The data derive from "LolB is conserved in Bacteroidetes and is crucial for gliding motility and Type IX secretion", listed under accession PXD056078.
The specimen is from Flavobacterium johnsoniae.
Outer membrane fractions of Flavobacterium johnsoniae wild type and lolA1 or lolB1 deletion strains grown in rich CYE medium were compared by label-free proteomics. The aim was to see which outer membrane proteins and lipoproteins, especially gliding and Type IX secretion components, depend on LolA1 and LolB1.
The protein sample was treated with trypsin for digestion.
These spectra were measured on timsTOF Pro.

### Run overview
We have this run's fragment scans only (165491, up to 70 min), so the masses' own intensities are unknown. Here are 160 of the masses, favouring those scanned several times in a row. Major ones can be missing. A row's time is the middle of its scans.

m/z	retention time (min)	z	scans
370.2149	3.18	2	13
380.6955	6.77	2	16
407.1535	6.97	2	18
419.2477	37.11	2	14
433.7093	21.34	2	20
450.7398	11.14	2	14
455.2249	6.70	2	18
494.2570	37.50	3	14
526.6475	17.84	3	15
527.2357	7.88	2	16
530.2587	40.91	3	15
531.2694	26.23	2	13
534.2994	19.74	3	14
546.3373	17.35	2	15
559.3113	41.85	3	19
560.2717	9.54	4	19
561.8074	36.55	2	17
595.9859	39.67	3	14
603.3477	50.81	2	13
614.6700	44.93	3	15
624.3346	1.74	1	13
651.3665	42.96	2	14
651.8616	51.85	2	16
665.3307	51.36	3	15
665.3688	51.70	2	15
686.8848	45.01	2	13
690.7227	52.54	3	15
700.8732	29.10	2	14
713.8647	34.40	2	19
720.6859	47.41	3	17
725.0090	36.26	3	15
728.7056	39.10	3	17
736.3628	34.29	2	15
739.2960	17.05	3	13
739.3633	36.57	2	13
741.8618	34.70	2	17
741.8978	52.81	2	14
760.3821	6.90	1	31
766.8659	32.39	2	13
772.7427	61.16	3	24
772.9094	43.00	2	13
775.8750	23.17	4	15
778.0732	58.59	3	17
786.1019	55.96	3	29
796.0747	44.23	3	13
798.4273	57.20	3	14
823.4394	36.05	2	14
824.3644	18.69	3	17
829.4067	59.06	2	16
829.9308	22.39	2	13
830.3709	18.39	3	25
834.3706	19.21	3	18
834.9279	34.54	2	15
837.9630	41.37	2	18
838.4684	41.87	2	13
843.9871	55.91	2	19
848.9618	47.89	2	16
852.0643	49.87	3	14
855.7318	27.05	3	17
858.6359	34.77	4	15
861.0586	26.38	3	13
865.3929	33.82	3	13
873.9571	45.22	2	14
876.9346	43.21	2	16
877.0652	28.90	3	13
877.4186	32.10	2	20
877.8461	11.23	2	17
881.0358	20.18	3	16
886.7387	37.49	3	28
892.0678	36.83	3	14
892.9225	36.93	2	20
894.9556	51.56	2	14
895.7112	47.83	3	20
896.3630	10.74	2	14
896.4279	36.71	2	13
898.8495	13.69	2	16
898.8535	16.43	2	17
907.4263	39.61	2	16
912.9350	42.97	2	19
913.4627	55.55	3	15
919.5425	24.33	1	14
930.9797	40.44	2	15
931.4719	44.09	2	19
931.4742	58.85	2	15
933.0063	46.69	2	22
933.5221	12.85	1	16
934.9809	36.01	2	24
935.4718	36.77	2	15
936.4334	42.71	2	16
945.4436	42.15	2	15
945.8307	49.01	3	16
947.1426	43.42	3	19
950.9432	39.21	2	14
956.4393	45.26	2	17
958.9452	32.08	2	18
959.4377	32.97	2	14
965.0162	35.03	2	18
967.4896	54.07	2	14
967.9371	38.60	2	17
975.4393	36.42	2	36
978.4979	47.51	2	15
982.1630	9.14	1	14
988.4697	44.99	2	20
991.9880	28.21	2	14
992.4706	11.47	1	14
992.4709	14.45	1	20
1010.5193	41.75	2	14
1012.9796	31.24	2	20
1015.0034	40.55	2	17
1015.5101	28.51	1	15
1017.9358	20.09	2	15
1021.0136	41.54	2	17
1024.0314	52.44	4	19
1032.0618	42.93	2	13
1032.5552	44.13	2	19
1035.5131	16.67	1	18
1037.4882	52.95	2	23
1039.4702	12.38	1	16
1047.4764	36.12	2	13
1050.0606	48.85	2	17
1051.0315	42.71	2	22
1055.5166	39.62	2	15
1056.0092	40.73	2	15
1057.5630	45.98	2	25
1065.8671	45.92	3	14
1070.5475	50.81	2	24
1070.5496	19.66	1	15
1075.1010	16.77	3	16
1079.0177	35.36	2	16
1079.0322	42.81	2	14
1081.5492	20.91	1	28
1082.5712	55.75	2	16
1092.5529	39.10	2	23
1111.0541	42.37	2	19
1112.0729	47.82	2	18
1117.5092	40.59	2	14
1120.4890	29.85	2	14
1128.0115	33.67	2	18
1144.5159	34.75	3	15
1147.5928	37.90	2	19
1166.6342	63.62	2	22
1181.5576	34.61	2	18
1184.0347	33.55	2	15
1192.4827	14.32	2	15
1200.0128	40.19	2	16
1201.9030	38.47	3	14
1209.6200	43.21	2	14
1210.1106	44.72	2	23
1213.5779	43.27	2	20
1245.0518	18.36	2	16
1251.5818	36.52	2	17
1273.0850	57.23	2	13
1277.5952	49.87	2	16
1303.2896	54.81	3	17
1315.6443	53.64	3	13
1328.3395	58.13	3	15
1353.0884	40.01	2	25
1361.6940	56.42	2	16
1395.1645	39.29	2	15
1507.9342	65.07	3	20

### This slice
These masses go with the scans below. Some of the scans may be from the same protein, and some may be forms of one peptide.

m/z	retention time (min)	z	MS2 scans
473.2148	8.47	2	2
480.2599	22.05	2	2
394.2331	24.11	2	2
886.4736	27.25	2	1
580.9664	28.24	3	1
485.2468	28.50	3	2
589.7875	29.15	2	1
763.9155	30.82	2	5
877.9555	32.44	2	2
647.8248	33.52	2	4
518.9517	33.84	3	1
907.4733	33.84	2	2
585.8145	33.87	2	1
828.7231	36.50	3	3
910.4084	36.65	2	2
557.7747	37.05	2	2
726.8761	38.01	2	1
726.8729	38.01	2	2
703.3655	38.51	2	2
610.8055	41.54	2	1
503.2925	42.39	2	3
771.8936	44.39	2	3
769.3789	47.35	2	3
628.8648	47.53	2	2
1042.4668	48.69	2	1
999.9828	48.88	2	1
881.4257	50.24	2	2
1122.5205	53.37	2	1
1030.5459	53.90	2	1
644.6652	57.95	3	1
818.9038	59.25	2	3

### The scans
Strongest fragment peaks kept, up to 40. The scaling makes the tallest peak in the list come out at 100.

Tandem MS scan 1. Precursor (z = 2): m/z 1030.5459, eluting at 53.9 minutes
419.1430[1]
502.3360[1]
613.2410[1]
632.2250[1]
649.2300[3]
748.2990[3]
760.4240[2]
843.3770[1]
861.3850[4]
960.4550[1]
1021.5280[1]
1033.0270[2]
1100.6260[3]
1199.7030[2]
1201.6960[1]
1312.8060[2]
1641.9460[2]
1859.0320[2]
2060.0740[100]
Explained peaks: 502.3360: y4 | 760.4240: y6 | 1100.6260: y9 | 1199.7030: y10 | 1312.8060: y11 | 1641.9460: y14 | 419.1430: b4 | 649.2300: b6 | 748.2990: b7 | 861.3850: b8 | 960.4550: b9 | 843.3770: b8-H2O | 1021.5280: prec-H2O++ | 2060.0740: prec
Best hit: SDTDTEVLVNLIEEVQKK
Probability correct: 0.90
From: Glutamine--fructose-6-phosphate aminotransferase [isomerizing] (glmS, A0A1M5R4V5)

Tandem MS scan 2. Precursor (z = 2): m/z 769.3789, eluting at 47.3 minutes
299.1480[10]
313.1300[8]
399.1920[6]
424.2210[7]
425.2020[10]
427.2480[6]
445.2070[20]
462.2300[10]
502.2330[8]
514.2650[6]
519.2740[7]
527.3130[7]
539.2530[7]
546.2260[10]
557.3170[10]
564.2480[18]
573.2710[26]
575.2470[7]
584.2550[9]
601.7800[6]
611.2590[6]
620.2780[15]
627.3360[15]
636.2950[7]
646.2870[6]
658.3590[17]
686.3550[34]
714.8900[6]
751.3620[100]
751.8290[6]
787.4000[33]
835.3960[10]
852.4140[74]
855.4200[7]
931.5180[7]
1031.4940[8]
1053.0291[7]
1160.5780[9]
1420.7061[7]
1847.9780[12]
Explained peaks: 751.3620: y7 | 852.4140: y8 | 445.2070: b4 | 573.2710: b5 | 686.3550: b6 | 787.4000: b7 | 636.2950: y6-H2O | 658.3590: a6 | 502.2330: int. ELMQ
Best hit: AELMQITPSNYTGI
Probability correct: 0.90
From: Adenylosuccinate lyase (SAMN05444388_102597, A0A1M5JLL9)

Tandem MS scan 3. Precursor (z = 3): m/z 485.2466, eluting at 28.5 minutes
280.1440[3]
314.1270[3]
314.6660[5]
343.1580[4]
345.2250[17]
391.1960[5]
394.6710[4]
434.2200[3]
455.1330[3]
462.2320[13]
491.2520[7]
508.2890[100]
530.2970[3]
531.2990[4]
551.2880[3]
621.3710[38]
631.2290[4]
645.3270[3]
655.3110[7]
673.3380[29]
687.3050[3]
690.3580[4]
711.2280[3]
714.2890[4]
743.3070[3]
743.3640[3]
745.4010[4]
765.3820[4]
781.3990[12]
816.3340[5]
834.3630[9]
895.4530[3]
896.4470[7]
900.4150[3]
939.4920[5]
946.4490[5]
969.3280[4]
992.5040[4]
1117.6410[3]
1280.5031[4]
Explained peaks: 345.2250: y3 | 508.2890: y4 | 621.3710: y5 | 781.3990: y6 | 895.4530: y7 | 992.5040: y8 | 391.1960: b3 | 462.2320: b4 | 280.1440: b5++ | 673.3380: b6 | 946.4490: b8 | 491.2520: y4-NH3 | 645.3270: y11-NH3++ | 655.3110: b6-H2O | 816.3340: b7-NH3
Best hit: FKDAPNC(+57.02)LYLGR
Probability correct: 0.99
From: Glutamine--fructose-6-phosphate aminotransferase [isomerizing] (glmS, A0A1M5R4V5)

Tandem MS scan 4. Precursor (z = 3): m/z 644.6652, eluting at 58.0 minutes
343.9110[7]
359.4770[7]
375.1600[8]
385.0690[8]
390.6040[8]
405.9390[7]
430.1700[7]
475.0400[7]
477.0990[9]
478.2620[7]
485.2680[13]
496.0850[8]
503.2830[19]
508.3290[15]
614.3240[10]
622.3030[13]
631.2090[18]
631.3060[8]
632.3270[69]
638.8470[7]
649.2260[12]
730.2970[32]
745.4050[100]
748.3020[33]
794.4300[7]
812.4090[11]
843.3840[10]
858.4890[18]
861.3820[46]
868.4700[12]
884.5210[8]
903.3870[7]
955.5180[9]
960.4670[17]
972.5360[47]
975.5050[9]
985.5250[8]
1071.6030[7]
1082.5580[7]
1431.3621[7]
Compared with scan 1, the neutral mass is about 128.10 Da lighter. Shared peaks include scan 1's b6, b7, b8 and b9. Shifted by that mass: scan 1's y6 to 632.3270 (y5 here), y9 to 972.5360 (y8 here), y10 to 1071.6030 (y9 here).
Explained peaks: 503.2830: y4 | 632.3270: y5 | 745.4050: y6 | 858.4890: y7 | 972.5360: y8 | 1071.6030: y9 | 649.2260: b6 | 748.3020: b7 | 861.3820: b8 | 960.4670: b9 | 485.2680: y4-H2O | 614.3240: y5-H2O | 955.5180: y8-NH3 | 478.2620: y8-NH3++ | 631.2090: b6-H2O | 730.2970: b7-H2O | 843.3840: b8-H2O
Best hit: SDTDTEVLVNLIEEVQK
Probability correct: 0.99
From: Glutamine--fructose-6-phosphate aminotransferase [isomerizing] (glmS, A0A1M5R4V5)

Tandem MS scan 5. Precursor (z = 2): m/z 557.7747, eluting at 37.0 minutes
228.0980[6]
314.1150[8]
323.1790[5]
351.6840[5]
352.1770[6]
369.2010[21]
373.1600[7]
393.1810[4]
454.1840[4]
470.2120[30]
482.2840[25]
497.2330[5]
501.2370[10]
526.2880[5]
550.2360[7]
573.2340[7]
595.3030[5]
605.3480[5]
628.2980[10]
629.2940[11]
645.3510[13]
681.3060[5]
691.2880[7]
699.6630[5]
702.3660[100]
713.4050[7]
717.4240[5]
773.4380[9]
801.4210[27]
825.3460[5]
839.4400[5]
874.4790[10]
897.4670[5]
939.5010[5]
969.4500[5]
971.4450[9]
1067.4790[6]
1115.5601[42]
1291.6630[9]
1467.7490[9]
Explained peaks: 369.2010: y3 | 482.2840: y4 | 645.3510: y5 | 323.1790: y5++ | 702.3660: y6 | 351.6840: y6++ | 801.4210: y7 | 314.1150: b3 | 470.2120: b5 | 352.1770: y3-NH3
Best hit: C(+39.99)GIVGYIGHR
Probability correct: 0.70
Lower-ranked matches: something else (0.30)
From: Glutamine--fructose-6-phosphate aminotransferase [isomerizing] (glmS, A0A1M5R4V5), if the peptide is right

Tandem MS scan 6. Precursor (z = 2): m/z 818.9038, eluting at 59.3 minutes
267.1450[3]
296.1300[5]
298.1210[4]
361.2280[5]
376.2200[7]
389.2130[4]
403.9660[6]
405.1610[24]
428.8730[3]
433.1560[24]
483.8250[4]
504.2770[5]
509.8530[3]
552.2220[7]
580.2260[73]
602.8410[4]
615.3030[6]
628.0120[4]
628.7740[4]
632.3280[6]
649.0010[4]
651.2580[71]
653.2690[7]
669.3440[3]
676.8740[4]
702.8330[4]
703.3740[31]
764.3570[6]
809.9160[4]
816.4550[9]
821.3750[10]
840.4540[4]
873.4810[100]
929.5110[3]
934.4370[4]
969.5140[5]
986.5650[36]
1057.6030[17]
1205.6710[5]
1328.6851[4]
Explained peaks: -
Best hit: unidentified

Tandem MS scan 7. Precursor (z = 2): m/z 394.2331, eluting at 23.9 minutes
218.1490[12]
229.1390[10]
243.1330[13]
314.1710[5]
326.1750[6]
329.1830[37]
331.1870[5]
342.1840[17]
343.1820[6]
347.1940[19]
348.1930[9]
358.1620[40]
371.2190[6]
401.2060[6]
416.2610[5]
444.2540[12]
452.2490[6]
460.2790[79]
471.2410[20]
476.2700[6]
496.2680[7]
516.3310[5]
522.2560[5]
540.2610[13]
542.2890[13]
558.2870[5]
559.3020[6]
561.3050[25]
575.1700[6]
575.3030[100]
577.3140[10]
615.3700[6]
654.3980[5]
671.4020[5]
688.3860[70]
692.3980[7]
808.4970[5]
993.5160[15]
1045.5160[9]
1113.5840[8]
Explained peaks: 218.1490: y2 | 347.1940: y3 | 460.2790: y4 | 575.3030: y5 | 688.3860: y6 | 329.1830: y3-H2O | 558.2870: y5-NH3 | 243.1330: int. LE | 314.1710: int. LEA | 358.1620: int. DLE | 471.2410: int. LDLE
Best hit: VLDLEAK
Probability correct: 0.95
From: Glutamine--fructose-6-phosphate aminotransferase [isomerizing] (glmS, A0A1M5R4V5)

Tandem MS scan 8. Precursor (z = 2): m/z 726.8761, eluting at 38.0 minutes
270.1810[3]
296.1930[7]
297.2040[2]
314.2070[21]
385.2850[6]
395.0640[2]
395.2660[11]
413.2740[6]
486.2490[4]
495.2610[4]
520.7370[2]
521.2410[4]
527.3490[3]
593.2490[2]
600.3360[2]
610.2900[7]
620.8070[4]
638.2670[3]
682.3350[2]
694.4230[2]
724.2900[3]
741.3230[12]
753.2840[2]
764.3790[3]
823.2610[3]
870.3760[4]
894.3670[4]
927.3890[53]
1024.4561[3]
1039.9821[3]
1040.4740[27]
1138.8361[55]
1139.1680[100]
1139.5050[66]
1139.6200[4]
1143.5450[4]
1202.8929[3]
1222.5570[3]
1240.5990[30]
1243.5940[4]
Explained peaks: 495.2610: y4 | 610.2900: y5 | 741.3230: y6 | 870.3760: y7 | 927.3890: y8 | 1040.4740: y9 | 520.7370: y9++ | 1240.5990: y11 | 620.8070: y11++ | 314.2070: b3 | 413.2740: b4 | 593.2490: y5-NH3 | 724.2900: y6-NH3 | 1222.5570: y11-H2O | 296.1930: b3-H2O | 395.2660: b4-H2O | 694.4230: b7-H2O | 385.2850: a4 | 270.1810: int. VIG
Best hit: VITVIGEMDYNAK
Probability correct: 0.99
From: GldB (gldB, Q9WWY2)

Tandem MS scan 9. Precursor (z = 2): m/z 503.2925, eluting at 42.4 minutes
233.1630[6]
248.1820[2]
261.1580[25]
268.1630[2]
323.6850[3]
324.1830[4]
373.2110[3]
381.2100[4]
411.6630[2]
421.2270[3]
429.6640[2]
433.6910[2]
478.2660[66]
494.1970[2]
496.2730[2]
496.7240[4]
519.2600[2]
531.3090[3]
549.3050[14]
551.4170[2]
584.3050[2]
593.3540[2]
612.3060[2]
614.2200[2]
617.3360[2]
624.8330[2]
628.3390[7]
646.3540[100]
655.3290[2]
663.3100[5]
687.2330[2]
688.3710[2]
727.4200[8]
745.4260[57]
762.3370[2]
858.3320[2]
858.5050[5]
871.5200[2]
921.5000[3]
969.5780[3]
Explained peaks: 381.2100: y3 | 478.2660: y4 | 549.3050: y5 | 646.3540: y6 | 323.6850: y6++ | 745.4260: y7 | 373.2110: y7++ | 858.5050: y8 | 261.1580: b2 | 628.3390: y6-H2O | 727.4200: y7-H2O | 233.1630: a2 | 268.1630: int. VPA
Best hit: FIVPAPFSK
Probability correct: 0.99
From: GldB (gldB, Q9WWY2)

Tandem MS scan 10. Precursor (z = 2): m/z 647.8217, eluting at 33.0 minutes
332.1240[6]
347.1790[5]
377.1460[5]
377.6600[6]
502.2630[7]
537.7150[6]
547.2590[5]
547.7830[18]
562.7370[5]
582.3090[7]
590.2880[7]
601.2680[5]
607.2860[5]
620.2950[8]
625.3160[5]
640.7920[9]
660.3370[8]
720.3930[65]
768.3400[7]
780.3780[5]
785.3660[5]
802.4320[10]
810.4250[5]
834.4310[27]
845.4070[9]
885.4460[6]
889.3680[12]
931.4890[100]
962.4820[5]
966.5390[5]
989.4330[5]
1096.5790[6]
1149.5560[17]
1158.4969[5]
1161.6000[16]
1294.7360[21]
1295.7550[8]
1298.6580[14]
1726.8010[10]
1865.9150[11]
Explained peaks: 720.3930: y6 | 834.4310: y7 | 931.4890: y8 | 547.7830: y9++
Best hit: EAYPNPYEALK
Probability correct: 0.90
From: Adenylosuccinate lyase (SAMN05444388_102597, A0A1M5JLL9)

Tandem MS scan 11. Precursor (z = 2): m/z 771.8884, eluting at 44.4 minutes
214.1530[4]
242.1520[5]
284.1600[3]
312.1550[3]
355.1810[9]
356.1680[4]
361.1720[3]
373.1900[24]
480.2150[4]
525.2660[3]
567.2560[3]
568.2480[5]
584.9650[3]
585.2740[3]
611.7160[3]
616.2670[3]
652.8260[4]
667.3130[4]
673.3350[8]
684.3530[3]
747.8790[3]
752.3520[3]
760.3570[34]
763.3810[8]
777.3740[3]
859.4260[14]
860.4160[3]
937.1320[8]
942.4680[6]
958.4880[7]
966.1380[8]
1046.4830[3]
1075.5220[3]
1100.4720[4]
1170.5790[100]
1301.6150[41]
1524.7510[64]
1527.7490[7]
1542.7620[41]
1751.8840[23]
Explained peaks: 673.3350: y5 | 760.3570: y6 | 859.4260: y7 | 958.4880: y8 | 1170.5790: y10 | 1301.6150: y11 | 242.1520: b2 | 373.1900: b3 | 585.2740: b5 | 355.1810: b3-H2O | 356.1680: b3-NH3 | 567.2560: b5-H2O | 568.2480: b5-NH3 | 667.3130: b6-NH3 | 214.1530: a2 | 763.3810: prec-NH3++ | 1542.7620: prec | 312.1550: int. PDV
Best hit: QIMPDVVSSFTYR
Probability correct: 0.99
From: GldB (gldB, Q9WWY2)

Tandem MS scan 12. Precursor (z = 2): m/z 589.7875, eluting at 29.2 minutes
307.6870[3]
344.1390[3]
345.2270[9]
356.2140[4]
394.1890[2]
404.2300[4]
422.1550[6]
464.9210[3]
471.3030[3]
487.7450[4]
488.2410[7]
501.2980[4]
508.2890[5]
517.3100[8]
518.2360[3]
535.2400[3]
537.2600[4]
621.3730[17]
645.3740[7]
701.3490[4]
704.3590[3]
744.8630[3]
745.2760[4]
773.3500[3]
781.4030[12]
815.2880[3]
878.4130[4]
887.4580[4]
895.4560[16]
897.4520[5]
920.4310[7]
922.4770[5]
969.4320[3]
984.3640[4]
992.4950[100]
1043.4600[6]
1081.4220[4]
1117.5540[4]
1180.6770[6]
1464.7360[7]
Compared with scan 3, this peptide measures about 275.16 Da lighter. Recurring here: scan 3's y3, y4, y5, y6, y7 and y8.
Explained peaks: 345.2270: y3 | 508.2890: y4 | 621.3730: y5 | 781.4030: y6 | 895.4560: y7 | 992.4950: y8 | 878.4130: y7-NH3 | 488.2410: y8-NH3++
Best hit: DAPNC(+57.02)LYLGR
Probability correct: 0.99
From: Glutamine--fructose-6-phosphate aminotransferase [isomerizing] (glmS, A0A1M5R4V5)
Probably co-isolated: YEELQITAGR/2 at m/z 590.30, with 422.1550: b3 | 517.3100: y5 | 535.2400: b4 | 645.3740: y6

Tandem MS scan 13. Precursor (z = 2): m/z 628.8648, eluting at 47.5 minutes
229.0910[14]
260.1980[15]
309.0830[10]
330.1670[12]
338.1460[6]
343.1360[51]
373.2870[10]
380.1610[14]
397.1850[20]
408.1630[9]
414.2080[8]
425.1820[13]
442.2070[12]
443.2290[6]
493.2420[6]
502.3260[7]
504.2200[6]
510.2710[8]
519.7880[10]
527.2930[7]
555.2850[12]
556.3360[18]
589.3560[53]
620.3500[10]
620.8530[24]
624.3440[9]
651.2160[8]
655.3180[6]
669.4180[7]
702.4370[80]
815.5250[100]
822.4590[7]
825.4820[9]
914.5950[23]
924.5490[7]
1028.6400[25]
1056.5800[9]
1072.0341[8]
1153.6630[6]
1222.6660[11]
Explained peaks: 260.1980: y2 | 373.2870: y3 | 502.3260: y4 | 589.3560: y5 | 702.4370: y6 | 815.5250: y7 | 914.5950: y8 | 1028.6400: y9 | 229.0910: b2 | 343.1360: b3 | 442.2070: b4 | 555.2850: b5 | 425.1820: b4-NH3 | 414.2080: a4 | 527.2930: a5 | 620.3500: prec-NH3++ | 330.1670: int. LSE
Best hit: NNNVLLSELLK
Probability correct: 0.99
From: GldB (gldB, Q9WWY2)

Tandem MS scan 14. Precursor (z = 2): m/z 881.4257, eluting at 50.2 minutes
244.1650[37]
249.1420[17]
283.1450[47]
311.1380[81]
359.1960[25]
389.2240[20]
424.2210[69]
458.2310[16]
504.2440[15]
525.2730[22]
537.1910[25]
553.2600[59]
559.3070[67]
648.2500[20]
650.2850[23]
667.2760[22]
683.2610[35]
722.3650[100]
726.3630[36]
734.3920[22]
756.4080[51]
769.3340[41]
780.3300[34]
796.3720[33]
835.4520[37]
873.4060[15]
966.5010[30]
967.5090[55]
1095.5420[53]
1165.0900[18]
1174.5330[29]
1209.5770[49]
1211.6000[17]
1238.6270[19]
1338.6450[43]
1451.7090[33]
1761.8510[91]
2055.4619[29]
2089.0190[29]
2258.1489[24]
Explained peaks: 244.1650: y2 | 359.1960: y3 | 559.3070: y5 | 722.3650: y6 | 835.4520: y7 | 966.5010: y8 | 1095.5420: y9 | 1209.5770: y10 | 1338.6450: y11 | 1451.7090: y12 | 726.3630: y12++ | 311.1380: b2 | 424.2210: b3 | 553.2600: b4 | 650.2850: b5-NH3 | 283.1450: a2 | 525.2730: a4 | 504.2440: int. FLEN
Best hit: YFLENEMLYSLDPK
Probability correct: 0.99
From: GldB (gldB, Q9WWY2)

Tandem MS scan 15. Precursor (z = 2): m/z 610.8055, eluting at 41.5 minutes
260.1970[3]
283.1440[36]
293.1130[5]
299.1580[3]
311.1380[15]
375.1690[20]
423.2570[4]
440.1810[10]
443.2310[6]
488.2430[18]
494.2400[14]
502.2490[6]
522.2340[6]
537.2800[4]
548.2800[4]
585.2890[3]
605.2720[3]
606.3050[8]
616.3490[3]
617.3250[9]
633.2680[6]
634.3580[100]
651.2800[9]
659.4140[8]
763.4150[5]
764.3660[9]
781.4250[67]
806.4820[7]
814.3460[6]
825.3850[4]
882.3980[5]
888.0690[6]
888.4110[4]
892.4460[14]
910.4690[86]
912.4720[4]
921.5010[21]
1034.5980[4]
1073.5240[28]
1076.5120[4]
Explained peaks: 260.1970: y2 | 423.2570: y3 | 634.3580: y5 | 781.4250: y6 | 910.4690: y7 | 1073.5240: y8 | 311.1380: b2 | 440.1810: b3 | 617.3250: y5-NH3 | 892.4460: y7-H2O | 283.1440: a2 | 293.1130: int. YE | 375.1690: int. PNY | 522.2340: int. FPNY
Best hit: FYEFPNYLK
Probability correct: 0.99
From: GldB (gldB, Q9WWY2)

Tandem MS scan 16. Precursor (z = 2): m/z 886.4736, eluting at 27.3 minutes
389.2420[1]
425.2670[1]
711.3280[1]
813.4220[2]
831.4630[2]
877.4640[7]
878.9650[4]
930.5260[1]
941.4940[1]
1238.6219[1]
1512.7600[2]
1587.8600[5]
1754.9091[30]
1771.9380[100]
Explained peaks: 389.2420: y3 | 831.4630: y7 | 930.5260: y8 | 941.4940: b8 | 1512.7600: b13 | 813.4220: b14++ | 711.3280: b6-H2O | 1238.6219: b11-NH3 | 877.4640: prec-H2O++ | 1771.9380: prec
Best hit: QGHYDKIVSNIQEIK
Probability correct: 0.90
From: Glutamine--fructose-6-phosphate aminotransferase [isomerizing] (glmS, A0A1M5R4V5)

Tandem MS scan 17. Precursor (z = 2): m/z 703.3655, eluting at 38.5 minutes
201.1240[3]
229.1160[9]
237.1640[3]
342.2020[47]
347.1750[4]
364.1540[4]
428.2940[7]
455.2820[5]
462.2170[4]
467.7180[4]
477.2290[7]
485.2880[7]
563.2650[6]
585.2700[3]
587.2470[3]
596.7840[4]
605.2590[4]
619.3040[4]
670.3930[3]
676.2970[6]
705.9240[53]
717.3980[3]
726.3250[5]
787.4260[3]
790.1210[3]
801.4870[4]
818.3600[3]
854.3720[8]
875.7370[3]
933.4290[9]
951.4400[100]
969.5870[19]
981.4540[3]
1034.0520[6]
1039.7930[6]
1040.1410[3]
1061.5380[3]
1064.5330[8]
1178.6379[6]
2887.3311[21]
Explained peaks: 462.2170: y4 | 563.2650: y5 | 726.3250: y6 | 854.3720: y7 | 951.4400: y8 | 1064.5330: y9 | 229.1160: b2 | 342.2020: b3 | 455.2820: b4 | 933.4290: y8-H2O | 467.7180: y8-NH3++ | 201.1240: a2
Best hit: DLLLPQYTDAEK
Probability correct: 0.99
From: GldB (gldB, Q9WWY2)

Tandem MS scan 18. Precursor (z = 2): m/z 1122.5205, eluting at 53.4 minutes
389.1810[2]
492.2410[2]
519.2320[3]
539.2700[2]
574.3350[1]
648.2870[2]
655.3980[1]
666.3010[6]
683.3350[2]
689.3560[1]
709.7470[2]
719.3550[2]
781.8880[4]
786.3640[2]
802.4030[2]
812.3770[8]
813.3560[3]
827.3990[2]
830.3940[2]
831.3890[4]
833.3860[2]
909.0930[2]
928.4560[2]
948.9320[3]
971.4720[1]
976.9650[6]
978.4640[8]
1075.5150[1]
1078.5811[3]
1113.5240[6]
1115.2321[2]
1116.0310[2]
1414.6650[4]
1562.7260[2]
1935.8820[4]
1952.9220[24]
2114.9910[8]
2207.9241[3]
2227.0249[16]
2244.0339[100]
Explained peaks: 574.3350: y4 | 1414.6650: y12 | 1952.9220: y16 | 976.9650: y16++ | 389.1810: b3 | 830.3940: b6 | 1935.8820: y16-NH3 | 519.2320: b4-NH3 | 666.3010: b5-NH3 | 812.3770: b6-H2O | 813.3560: b6-NH3 | 2244.0339: prec | 539.2700: int. PFFF
Best hit: QYPFFFPEGNDDNVWLQK
Probability correct: 0.90
From: GldB (gldB, Q9WWY2)

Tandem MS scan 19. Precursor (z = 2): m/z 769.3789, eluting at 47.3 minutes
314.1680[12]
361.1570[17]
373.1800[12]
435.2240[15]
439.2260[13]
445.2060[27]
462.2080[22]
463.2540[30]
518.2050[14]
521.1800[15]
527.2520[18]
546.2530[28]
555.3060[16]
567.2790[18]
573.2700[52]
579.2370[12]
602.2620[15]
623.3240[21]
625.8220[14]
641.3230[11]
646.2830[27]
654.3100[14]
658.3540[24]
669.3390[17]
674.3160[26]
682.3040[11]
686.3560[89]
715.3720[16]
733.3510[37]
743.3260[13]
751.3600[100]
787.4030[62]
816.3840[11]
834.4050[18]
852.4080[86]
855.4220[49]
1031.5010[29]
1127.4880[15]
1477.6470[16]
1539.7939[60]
The same precursor as scan 2 and at about the same time. The peaks in common include scan 2's b4, b5, b6, b7, y7 and y8.
Explained peaks: 567.2790: y5 | 654.3100: y6 | 751.3600: y7 | 852.4080: y8 | 314.1680: b3 | 445.2060: b4 | 573.2700: b5 | 686.3560: b6 | 787.4030: b7 | 435.2240: y4-H2O | 733.3510: y7-H2O | 834.4050: y8-H2O | 669.3390: b6-NH3
Best hit: AELMQITPSNYTGI
Probability correct: 0.99
From: Adenylosuccinate lyase (SAMN05444388_102597, A0A1M5JLL9)

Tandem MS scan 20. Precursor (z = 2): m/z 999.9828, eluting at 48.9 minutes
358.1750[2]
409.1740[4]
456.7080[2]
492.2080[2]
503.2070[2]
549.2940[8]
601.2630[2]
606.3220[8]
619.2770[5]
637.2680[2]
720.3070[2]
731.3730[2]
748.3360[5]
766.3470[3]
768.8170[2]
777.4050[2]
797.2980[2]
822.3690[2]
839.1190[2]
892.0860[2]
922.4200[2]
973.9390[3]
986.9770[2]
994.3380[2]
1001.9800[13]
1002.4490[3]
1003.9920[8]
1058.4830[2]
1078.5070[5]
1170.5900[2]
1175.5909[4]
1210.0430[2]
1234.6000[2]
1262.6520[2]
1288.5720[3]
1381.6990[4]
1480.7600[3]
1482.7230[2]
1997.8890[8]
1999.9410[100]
Explained peaks: 549.2940: y5 | 606.3220: y6 | 1234.6000: y12 | 1381.6990: y13 | 1480.7600: y14 | 822.3690: b8 | 601.2630: b6-NH3 | 748.3360: b7-NH3
Best hit: ENGAFVFGVC(+57.02)NVVGSSISR
Probability correct: 0.90
From: Glutamine--fructose-6-phosphate aminotransferase [isomerizing] (glmS, A0A1M5R4V5)

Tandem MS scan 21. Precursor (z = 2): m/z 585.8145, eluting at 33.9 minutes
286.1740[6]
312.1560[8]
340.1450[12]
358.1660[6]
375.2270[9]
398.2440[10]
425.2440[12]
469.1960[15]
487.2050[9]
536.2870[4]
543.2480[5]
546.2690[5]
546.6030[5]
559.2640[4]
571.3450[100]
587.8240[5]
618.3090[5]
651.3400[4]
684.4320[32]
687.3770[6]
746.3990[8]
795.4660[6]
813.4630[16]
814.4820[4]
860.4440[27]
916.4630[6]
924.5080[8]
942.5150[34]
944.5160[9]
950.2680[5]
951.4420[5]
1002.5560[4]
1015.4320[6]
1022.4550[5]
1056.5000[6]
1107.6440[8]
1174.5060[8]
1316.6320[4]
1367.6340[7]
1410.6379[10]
Explained peaks: 375.2270: y3 | 571.3450: y5 | 286.1740: y5++ | 684.4320: y6 | 813.4630: y7 | 942.5150: y8 | 358.1660: b3 | 487.2050: b4 | 795.4660: y7-H2O | 924.5080: y8-H2O | 340.1450: b3-H2O | 469.1960: b4-H2O | 312.1560: int. PVD
Best hit: EVEEIPVDIK
Probability correct: 0.99
From: GldB (gldB, Q9WWY2)

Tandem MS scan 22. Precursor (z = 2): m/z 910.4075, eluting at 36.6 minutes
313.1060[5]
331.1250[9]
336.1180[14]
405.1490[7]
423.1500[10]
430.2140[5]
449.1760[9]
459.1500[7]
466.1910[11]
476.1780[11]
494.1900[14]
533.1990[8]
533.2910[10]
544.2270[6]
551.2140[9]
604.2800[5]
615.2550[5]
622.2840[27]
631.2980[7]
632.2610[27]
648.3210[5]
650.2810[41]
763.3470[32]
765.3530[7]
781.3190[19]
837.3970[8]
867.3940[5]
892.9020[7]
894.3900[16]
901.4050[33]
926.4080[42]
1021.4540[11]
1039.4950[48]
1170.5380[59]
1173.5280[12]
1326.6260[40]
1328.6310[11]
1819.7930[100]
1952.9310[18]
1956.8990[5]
Explained peaks: 533.2910: y5 | 648.3210: y6 | 763.3470: y7 | 926.4080: y8 | 1039.4950: y9 | 1170.5380: y10 | 1326.6260: y12 | 336.1180: b3 | 423.1500: b4 | 494.1900: b5 | 551.2140: b6 | 650.2810: b7 | 781.3190: b8 | 894.3900: b9 | 631.2980: y6-NH3 | 476.1780: b5-H2O | 533.1990: b6-H2O | 632.2610: b7-H2O | 466.1910: a5 | 622.2840: a7 | 901.4050: prec-H2O++ | 331.1250: int. DSAG
Best hit: GYDSAGVMLYDDESGIK
Probability correct: 0.99
From: Glutamine--fructose-6-phosphate aminotransferase [isomerizing] (glmS, A0A1M5R4V5)

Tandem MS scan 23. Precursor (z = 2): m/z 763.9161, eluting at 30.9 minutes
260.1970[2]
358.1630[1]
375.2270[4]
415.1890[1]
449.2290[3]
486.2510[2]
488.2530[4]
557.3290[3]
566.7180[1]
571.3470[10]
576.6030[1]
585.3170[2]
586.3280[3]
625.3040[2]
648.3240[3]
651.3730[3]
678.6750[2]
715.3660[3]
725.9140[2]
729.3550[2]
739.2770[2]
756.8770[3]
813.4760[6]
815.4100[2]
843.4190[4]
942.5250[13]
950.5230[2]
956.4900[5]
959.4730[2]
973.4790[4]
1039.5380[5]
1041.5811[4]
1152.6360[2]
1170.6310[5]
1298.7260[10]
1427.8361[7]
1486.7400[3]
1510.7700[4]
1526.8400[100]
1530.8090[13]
Compared with scan 21, this peptide measures about 356.20 Da heavier. Shared peaks include that scan's y3, y5, y7 and y8. Shifted by that mass: scan 21's b4 to 843.4190 (b7 here).
Explained peaks: 260.1970: y2 | 375.2270: y3 | 571.3470: y5 | 813.4760: y7 | 942.5250: y8 | 1041.5811: y9 | 1170.6310: y10 | 1298.7260: y11 | 486.2510: b4 | 585.3170: b5 | 843.4190: b7 | 956.4900: b8 | 1152.6360: b10 | 557.3290: a5 | 1526.8400: prec | 358.1630: int. EVE
Best hit: VEKEVEEIPVDIK
Probability correct: 0.99
From: GldB (gldB, Q9WWY2)

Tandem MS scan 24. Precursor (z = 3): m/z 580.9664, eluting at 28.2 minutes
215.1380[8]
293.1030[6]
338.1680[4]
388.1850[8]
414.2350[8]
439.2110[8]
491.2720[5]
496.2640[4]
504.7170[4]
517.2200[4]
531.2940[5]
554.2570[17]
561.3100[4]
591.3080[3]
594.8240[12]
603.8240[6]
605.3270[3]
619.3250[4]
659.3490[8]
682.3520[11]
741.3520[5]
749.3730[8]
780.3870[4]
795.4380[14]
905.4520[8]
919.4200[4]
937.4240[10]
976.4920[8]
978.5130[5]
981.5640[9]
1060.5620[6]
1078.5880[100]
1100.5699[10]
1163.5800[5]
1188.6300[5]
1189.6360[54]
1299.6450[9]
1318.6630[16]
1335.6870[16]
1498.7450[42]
Explained peaks: 554.2570: y4 | 682.3520: y5 | 795.4380: y6 | 491.2720: y8++ | 1078.5880: y9 | 603.8240: y10++ | 1335.6870: y11 | 1498.7450: y12 | 1188.6300: y10-H2O | 594.8240: y10-H2O++ | 1318.6630: y11-NH3 | 659.3490: y11-H2O++ | 388.1850: b3-H2O | 215.1380: a2
Best hit: EIYEQPSVIKDTYR
Probability correct: 0.99
From: Glutamine--fructose-6-phosphate aminotransferase [isomerizing] (glmS, A0A1M5R4V5)

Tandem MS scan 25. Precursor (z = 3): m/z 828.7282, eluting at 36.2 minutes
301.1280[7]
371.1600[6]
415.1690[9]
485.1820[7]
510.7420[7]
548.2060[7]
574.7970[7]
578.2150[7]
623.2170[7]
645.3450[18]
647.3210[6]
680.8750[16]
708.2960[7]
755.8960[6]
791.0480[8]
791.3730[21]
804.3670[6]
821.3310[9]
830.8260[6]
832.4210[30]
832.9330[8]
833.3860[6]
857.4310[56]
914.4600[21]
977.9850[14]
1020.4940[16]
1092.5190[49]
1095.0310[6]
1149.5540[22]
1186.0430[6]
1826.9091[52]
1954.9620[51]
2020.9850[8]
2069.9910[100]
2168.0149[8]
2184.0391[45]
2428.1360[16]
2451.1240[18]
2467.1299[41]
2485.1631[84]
Explained peaks: -
Best hit: not identified

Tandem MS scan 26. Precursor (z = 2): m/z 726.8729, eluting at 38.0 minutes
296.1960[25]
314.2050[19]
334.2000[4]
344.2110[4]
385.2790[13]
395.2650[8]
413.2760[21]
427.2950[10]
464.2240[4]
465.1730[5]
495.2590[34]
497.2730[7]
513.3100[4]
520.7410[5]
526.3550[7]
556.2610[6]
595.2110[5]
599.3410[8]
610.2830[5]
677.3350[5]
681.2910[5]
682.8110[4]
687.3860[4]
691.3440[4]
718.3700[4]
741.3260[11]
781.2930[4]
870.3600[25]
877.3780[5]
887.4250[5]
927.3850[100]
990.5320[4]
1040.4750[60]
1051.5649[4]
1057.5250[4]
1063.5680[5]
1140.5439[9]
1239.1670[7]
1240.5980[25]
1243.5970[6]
Same precursor as scan 8 and at about the same time. The peaks in common include that scan's y4, y5, y6, y7, y8, y9, y9++ and y11.
Explained peaks: 495.2590: y4 | 610.2830: y5 | 741.3260: y6 | 870.3600: y7 | 927.3850: y8 | 1040.4750: y9 | 520.7410: y9++ | 1240.5980: y11 | 677.3350: y12++ | 314.2050: b3 | 413.2760: b4 | 526.3550: b5 | 296.1960: b3-H2O | 395.2650: b4-H2O | 385.2790: a4 | 718.3700: prec-NH3++ | 427.2950: int. ITVI
Best hit: VITVIGEMDYNAK
Probability correct: 0.99
From: GldB (gldB, Q9WWY2)

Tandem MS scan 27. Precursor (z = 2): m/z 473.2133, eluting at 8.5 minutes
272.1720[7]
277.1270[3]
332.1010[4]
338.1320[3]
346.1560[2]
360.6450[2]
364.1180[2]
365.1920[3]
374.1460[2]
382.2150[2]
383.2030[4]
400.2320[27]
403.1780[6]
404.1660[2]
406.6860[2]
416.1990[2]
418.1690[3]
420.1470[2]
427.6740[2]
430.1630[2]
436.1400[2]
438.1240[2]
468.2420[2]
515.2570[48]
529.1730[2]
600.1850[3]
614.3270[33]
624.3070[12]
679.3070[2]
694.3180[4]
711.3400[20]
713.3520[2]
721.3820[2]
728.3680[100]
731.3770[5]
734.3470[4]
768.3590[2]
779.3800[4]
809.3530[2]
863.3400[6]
Explained peaks: 272.1720: y2 | 400.2320: y3 | 515.2570: y4 | 614.3270: y5 | 728.3680: y6 | 332.1010: b3 | 383.2030: y3-NH3 | 711.3400: y6-NH3 | 529.1730: b5-NH3
Best hit: GC(+57.02)NVDQPR
Probability correct: 0.99
From: Glutamine--fructose-6-phosphate aminotransferase [isomerizing] (glmS, A0A1M5R4V5)

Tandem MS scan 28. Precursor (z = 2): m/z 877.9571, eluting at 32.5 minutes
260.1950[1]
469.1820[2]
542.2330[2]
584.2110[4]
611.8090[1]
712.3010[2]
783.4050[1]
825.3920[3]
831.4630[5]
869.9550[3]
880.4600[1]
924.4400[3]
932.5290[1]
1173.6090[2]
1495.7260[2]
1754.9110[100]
Compared with scan 16, this peptide measures about 17.03 Da lighter. Recurring here: that scan's y7. Moved by the same mass: that scan's b8 to 924.4400, b13 to 1495.7260.
Explained peaks: 260.1950: y2 | 831.4630: y7 | 469.1820: b4 | 584.2110: b5 | 712.3010: b6 | 825.3920: b7 | 924.4400: b8 | 1495.7260: b13 | 1754.9110: prec
Best hit: (-17.03)-QGHYDKIVSNIQEIK
Probability correct: 0.90
From: Glutamine--fructose-6-phosphate aminotransferase [isomerizing] (glmS, A0A1M5R4V5)

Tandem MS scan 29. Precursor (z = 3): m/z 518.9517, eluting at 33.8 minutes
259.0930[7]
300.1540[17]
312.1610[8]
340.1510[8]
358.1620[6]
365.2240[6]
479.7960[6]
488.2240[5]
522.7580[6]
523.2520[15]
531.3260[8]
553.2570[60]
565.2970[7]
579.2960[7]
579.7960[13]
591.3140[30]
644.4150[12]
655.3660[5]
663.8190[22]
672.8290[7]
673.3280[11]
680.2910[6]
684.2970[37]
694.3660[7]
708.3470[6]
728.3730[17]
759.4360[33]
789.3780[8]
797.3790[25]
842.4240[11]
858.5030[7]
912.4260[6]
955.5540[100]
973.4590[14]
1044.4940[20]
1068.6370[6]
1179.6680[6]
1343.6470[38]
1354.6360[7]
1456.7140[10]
Against scan 21, the neutral mass is about 384.22 Da heavier. Recurring here: that scan's b3. Shifted by that mass: scan 21's y3 to 759.4360 (y6 here), y5 to 955.5540 (y8 here), y6 to 1068.6370 (y9 here).
Explained peaks: 531.3260: y4 | 644.4150: y5 | 759.4360: y6 | 858.5030: y7 | 955.5540: y8 | 1068.6370: y9 | 358.1620: b3 | 1179.6680: y10-H2O | 655.3660: y11-NH3++ | 340.1510: b3-H2O
Best hit: EVEEIPVDIKVER
Probability correct: 0.99
From: GldB (gldB, Q9WWY2)
Probably co-isolated: VLADLAMNHPEAFK/3 at m/z 519.27, with 591.3140: y5 | 728.3730: y6 | 973.4590: y8 | 1044.4940: y9 | 1343.6470: y12

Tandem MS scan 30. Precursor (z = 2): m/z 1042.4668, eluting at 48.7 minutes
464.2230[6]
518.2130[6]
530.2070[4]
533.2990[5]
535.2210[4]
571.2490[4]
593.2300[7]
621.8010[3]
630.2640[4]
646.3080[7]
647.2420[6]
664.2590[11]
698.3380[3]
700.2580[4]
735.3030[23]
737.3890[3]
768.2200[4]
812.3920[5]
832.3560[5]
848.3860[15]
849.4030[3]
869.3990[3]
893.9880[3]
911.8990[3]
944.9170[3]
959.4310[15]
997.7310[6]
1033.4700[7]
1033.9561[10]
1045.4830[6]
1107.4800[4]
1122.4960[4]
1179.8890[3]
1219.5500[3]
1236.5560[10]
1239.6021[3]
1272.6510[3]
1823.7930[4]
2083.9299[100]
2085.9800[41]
Explained peaks: 698.3380: y6 | 812.3920: y7 | 959.4310: y8 | 1122.4960: y9 | 1236.5560: y10 | 911.8990: y16++ | 593.2300: b5 | 664.2590: b6 | 735.3030: b7 | 848.3860: b8 | 1219.5500: y10-NH3 | 647.2420: b6-NH3 | 1107.4800: b10-H2O | 1033.4700: prec-H2O++ | 1033.9561: prec-NH3++ | 2083.9299: prec
Best hit: NFSDEAAINYFNSFTDTK
Probability correct: 0.99
From: Transcriptional regulator, XRE family (Fjoh_2048, A5FI88)

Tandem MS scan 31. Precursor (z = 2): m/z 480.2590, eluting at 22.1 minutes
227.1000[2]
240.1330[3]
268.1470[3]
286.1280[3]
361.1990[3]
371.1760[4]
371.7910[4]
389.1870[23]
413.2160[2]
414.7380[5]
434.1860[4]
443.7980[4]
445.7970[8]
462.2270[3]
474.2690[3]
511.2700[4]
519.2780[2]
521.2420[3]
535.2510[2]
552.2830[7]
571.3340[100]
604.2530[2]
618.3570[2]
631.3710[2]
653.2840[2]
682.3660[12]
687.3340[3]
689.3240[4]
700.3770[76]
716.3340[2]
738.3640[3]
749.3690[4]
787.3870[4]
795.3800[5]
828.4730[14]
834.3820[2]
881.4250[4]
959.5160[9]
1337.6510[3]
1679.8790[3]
Explained peaks: 361.1990: y2 | 571.3340: y4 | 700.3770: y5 | 828.4730: y6 | 414.7380: y6++ | 389.1870: b3 | 682.3660: y5-H2O | 371.1760: b3-H2O | 959.5160: prec
Best hit: MKEPIWR
Probability correct: 0.99
From: GldB (gldB, Q9WWY2)

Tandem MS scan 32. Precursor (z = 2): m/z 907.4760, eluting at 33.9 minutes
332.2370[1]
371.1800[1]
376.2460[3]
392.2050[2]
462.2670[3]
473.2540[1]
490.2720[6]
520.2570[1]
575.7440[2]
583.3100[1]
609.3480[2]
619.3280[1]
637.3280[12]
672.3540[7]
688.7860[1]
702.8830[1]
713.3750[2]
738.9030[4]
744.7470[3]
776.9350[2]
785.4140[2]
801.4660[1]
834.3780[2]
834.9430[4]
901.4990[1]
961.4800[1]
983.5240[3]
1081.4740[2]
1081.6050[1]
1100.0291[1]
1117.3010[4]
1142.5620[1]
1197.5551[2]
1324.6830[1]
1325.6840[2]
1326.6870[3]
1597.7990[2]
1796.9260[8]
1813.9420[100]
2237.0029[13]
Explained peaks: 672.3540: y6 | 901.4990: y8 | 1324.6830: y11 | 490.2720: b4 | 637.3280: b5 | 619.3280: b5-H2O | 1813.9420: prec | 1325.6840: y11 iso1 | 1326.6870: y11 iso2
Best hit: FDKVFFETKPEDLAK
Probability correct: 0.90
From: GldB (gldB, Q9WWY2)

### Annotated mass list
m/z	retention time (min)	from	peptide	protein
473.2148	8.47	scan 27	GC(+57.02)NVDQPR	glmS
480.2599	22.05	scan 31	MKEPIWR	gldB
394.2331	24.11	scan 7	VLDLEAK	glmS
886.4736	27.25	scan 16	QGHYDKIVSNIQEIK	glmS
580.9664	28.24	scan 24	EIYEQPSVIKDTYR	glmS
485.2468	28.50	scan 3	FKDAPNC(+57.02)LYLGR	glmS
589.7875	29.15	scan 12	DAPNC(+57.02)LYLGR	glmS
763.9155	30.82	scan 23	VEKEVEEIPVDIK	gldB
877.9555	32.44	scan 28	(-17.03)-QGHYDKIVSNIQEIK	glmS
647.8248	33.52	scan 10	EAYPNPYEALK	Adenylosuccinate lyase (A0A1M5JLL9)
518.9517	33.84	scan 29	EVEEIPVDIKVER	gldB
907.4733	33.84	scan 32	FDKVFFETKPEDLAK	gldB
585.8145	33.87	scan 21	EVEEIPVDIK	gldB
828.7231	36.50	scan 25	unknown	-
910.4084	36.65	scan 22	GYDSAGVMLYDDESGIK	glmS
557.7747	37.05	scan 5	C(+39.99)GIVGYIGHR (uncertain)	glmS, if the peptide is right
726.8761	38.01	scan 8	VITVIGEMDYNAK	gldB
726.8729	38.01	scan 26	VITVIGEMDYNAK	gldB
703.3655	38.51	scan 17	DLLLPQYTDAEK	gldB
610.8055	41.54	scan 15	FYEFPNYLK	gldB
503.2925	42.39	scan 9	FIVPAPFSK	gldB
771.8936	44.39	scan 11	QIMPDVVSSFTYR	gldB
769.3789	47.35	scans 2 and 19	AELMQITPSNYTGI	Adenylosuccinate lyase (A0A1M5JLL9)
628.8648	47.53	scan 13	NNNVLLSELLK	gldB
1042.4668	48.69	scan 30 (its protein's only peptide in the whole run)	NFSDEAAINYFNSFTDTK	Transcriptional regulator, XRE family (A5FI88) (rests on one peptide)
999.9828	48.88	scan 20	ENGAFVFGVC(+57.02)NVVGSSISR	glmS
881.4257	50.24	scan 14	YFLENEMLYSLDPK	gldB
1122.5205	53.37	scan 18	QYPFFFPEGNDDNVWLQK	gldB
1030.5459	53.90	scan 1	SDTDTEVLVNLIEEVQKK	glmS
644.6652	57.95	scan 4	SDTDTEVLVNLIEEVQK	glmS
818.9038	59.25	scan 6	unknown	-

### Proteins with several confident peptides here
- Scans 1, 3, 4, 7, 12, 16, 20, 22, 24, 27 and 28: 10 peptides of Glutamine--fructose-6-phosphate aminotransferase [isomerizing] (glmS, A0A1M5R4V5). These scans cover residues 28-44, 52-58, 124-141, 262-275, 372-390, 469-480, 531-545 and 600-607 of its 616 residues. Scan 5 may belong here too.
- Scans 2, 10 and 19: 2 peptides of Adenylosuccinate lyase (SAMN05444388_102597, A0A1M5JLL9). These scans cover residues 396-406 and 435-448 of its 448 residues.
- Scans 8, 9, 11, 13, 14, 15, 17, 18, 21, 23, 26, 29, 31 and 32: 13 peptides of GldB (gldB, Q9WWY2). These scans cover residues 23-53, 57-81, 120-132, 154-162, 169-181, 206-217, 238-251, 256-264 and 292-302 of its 318 residues.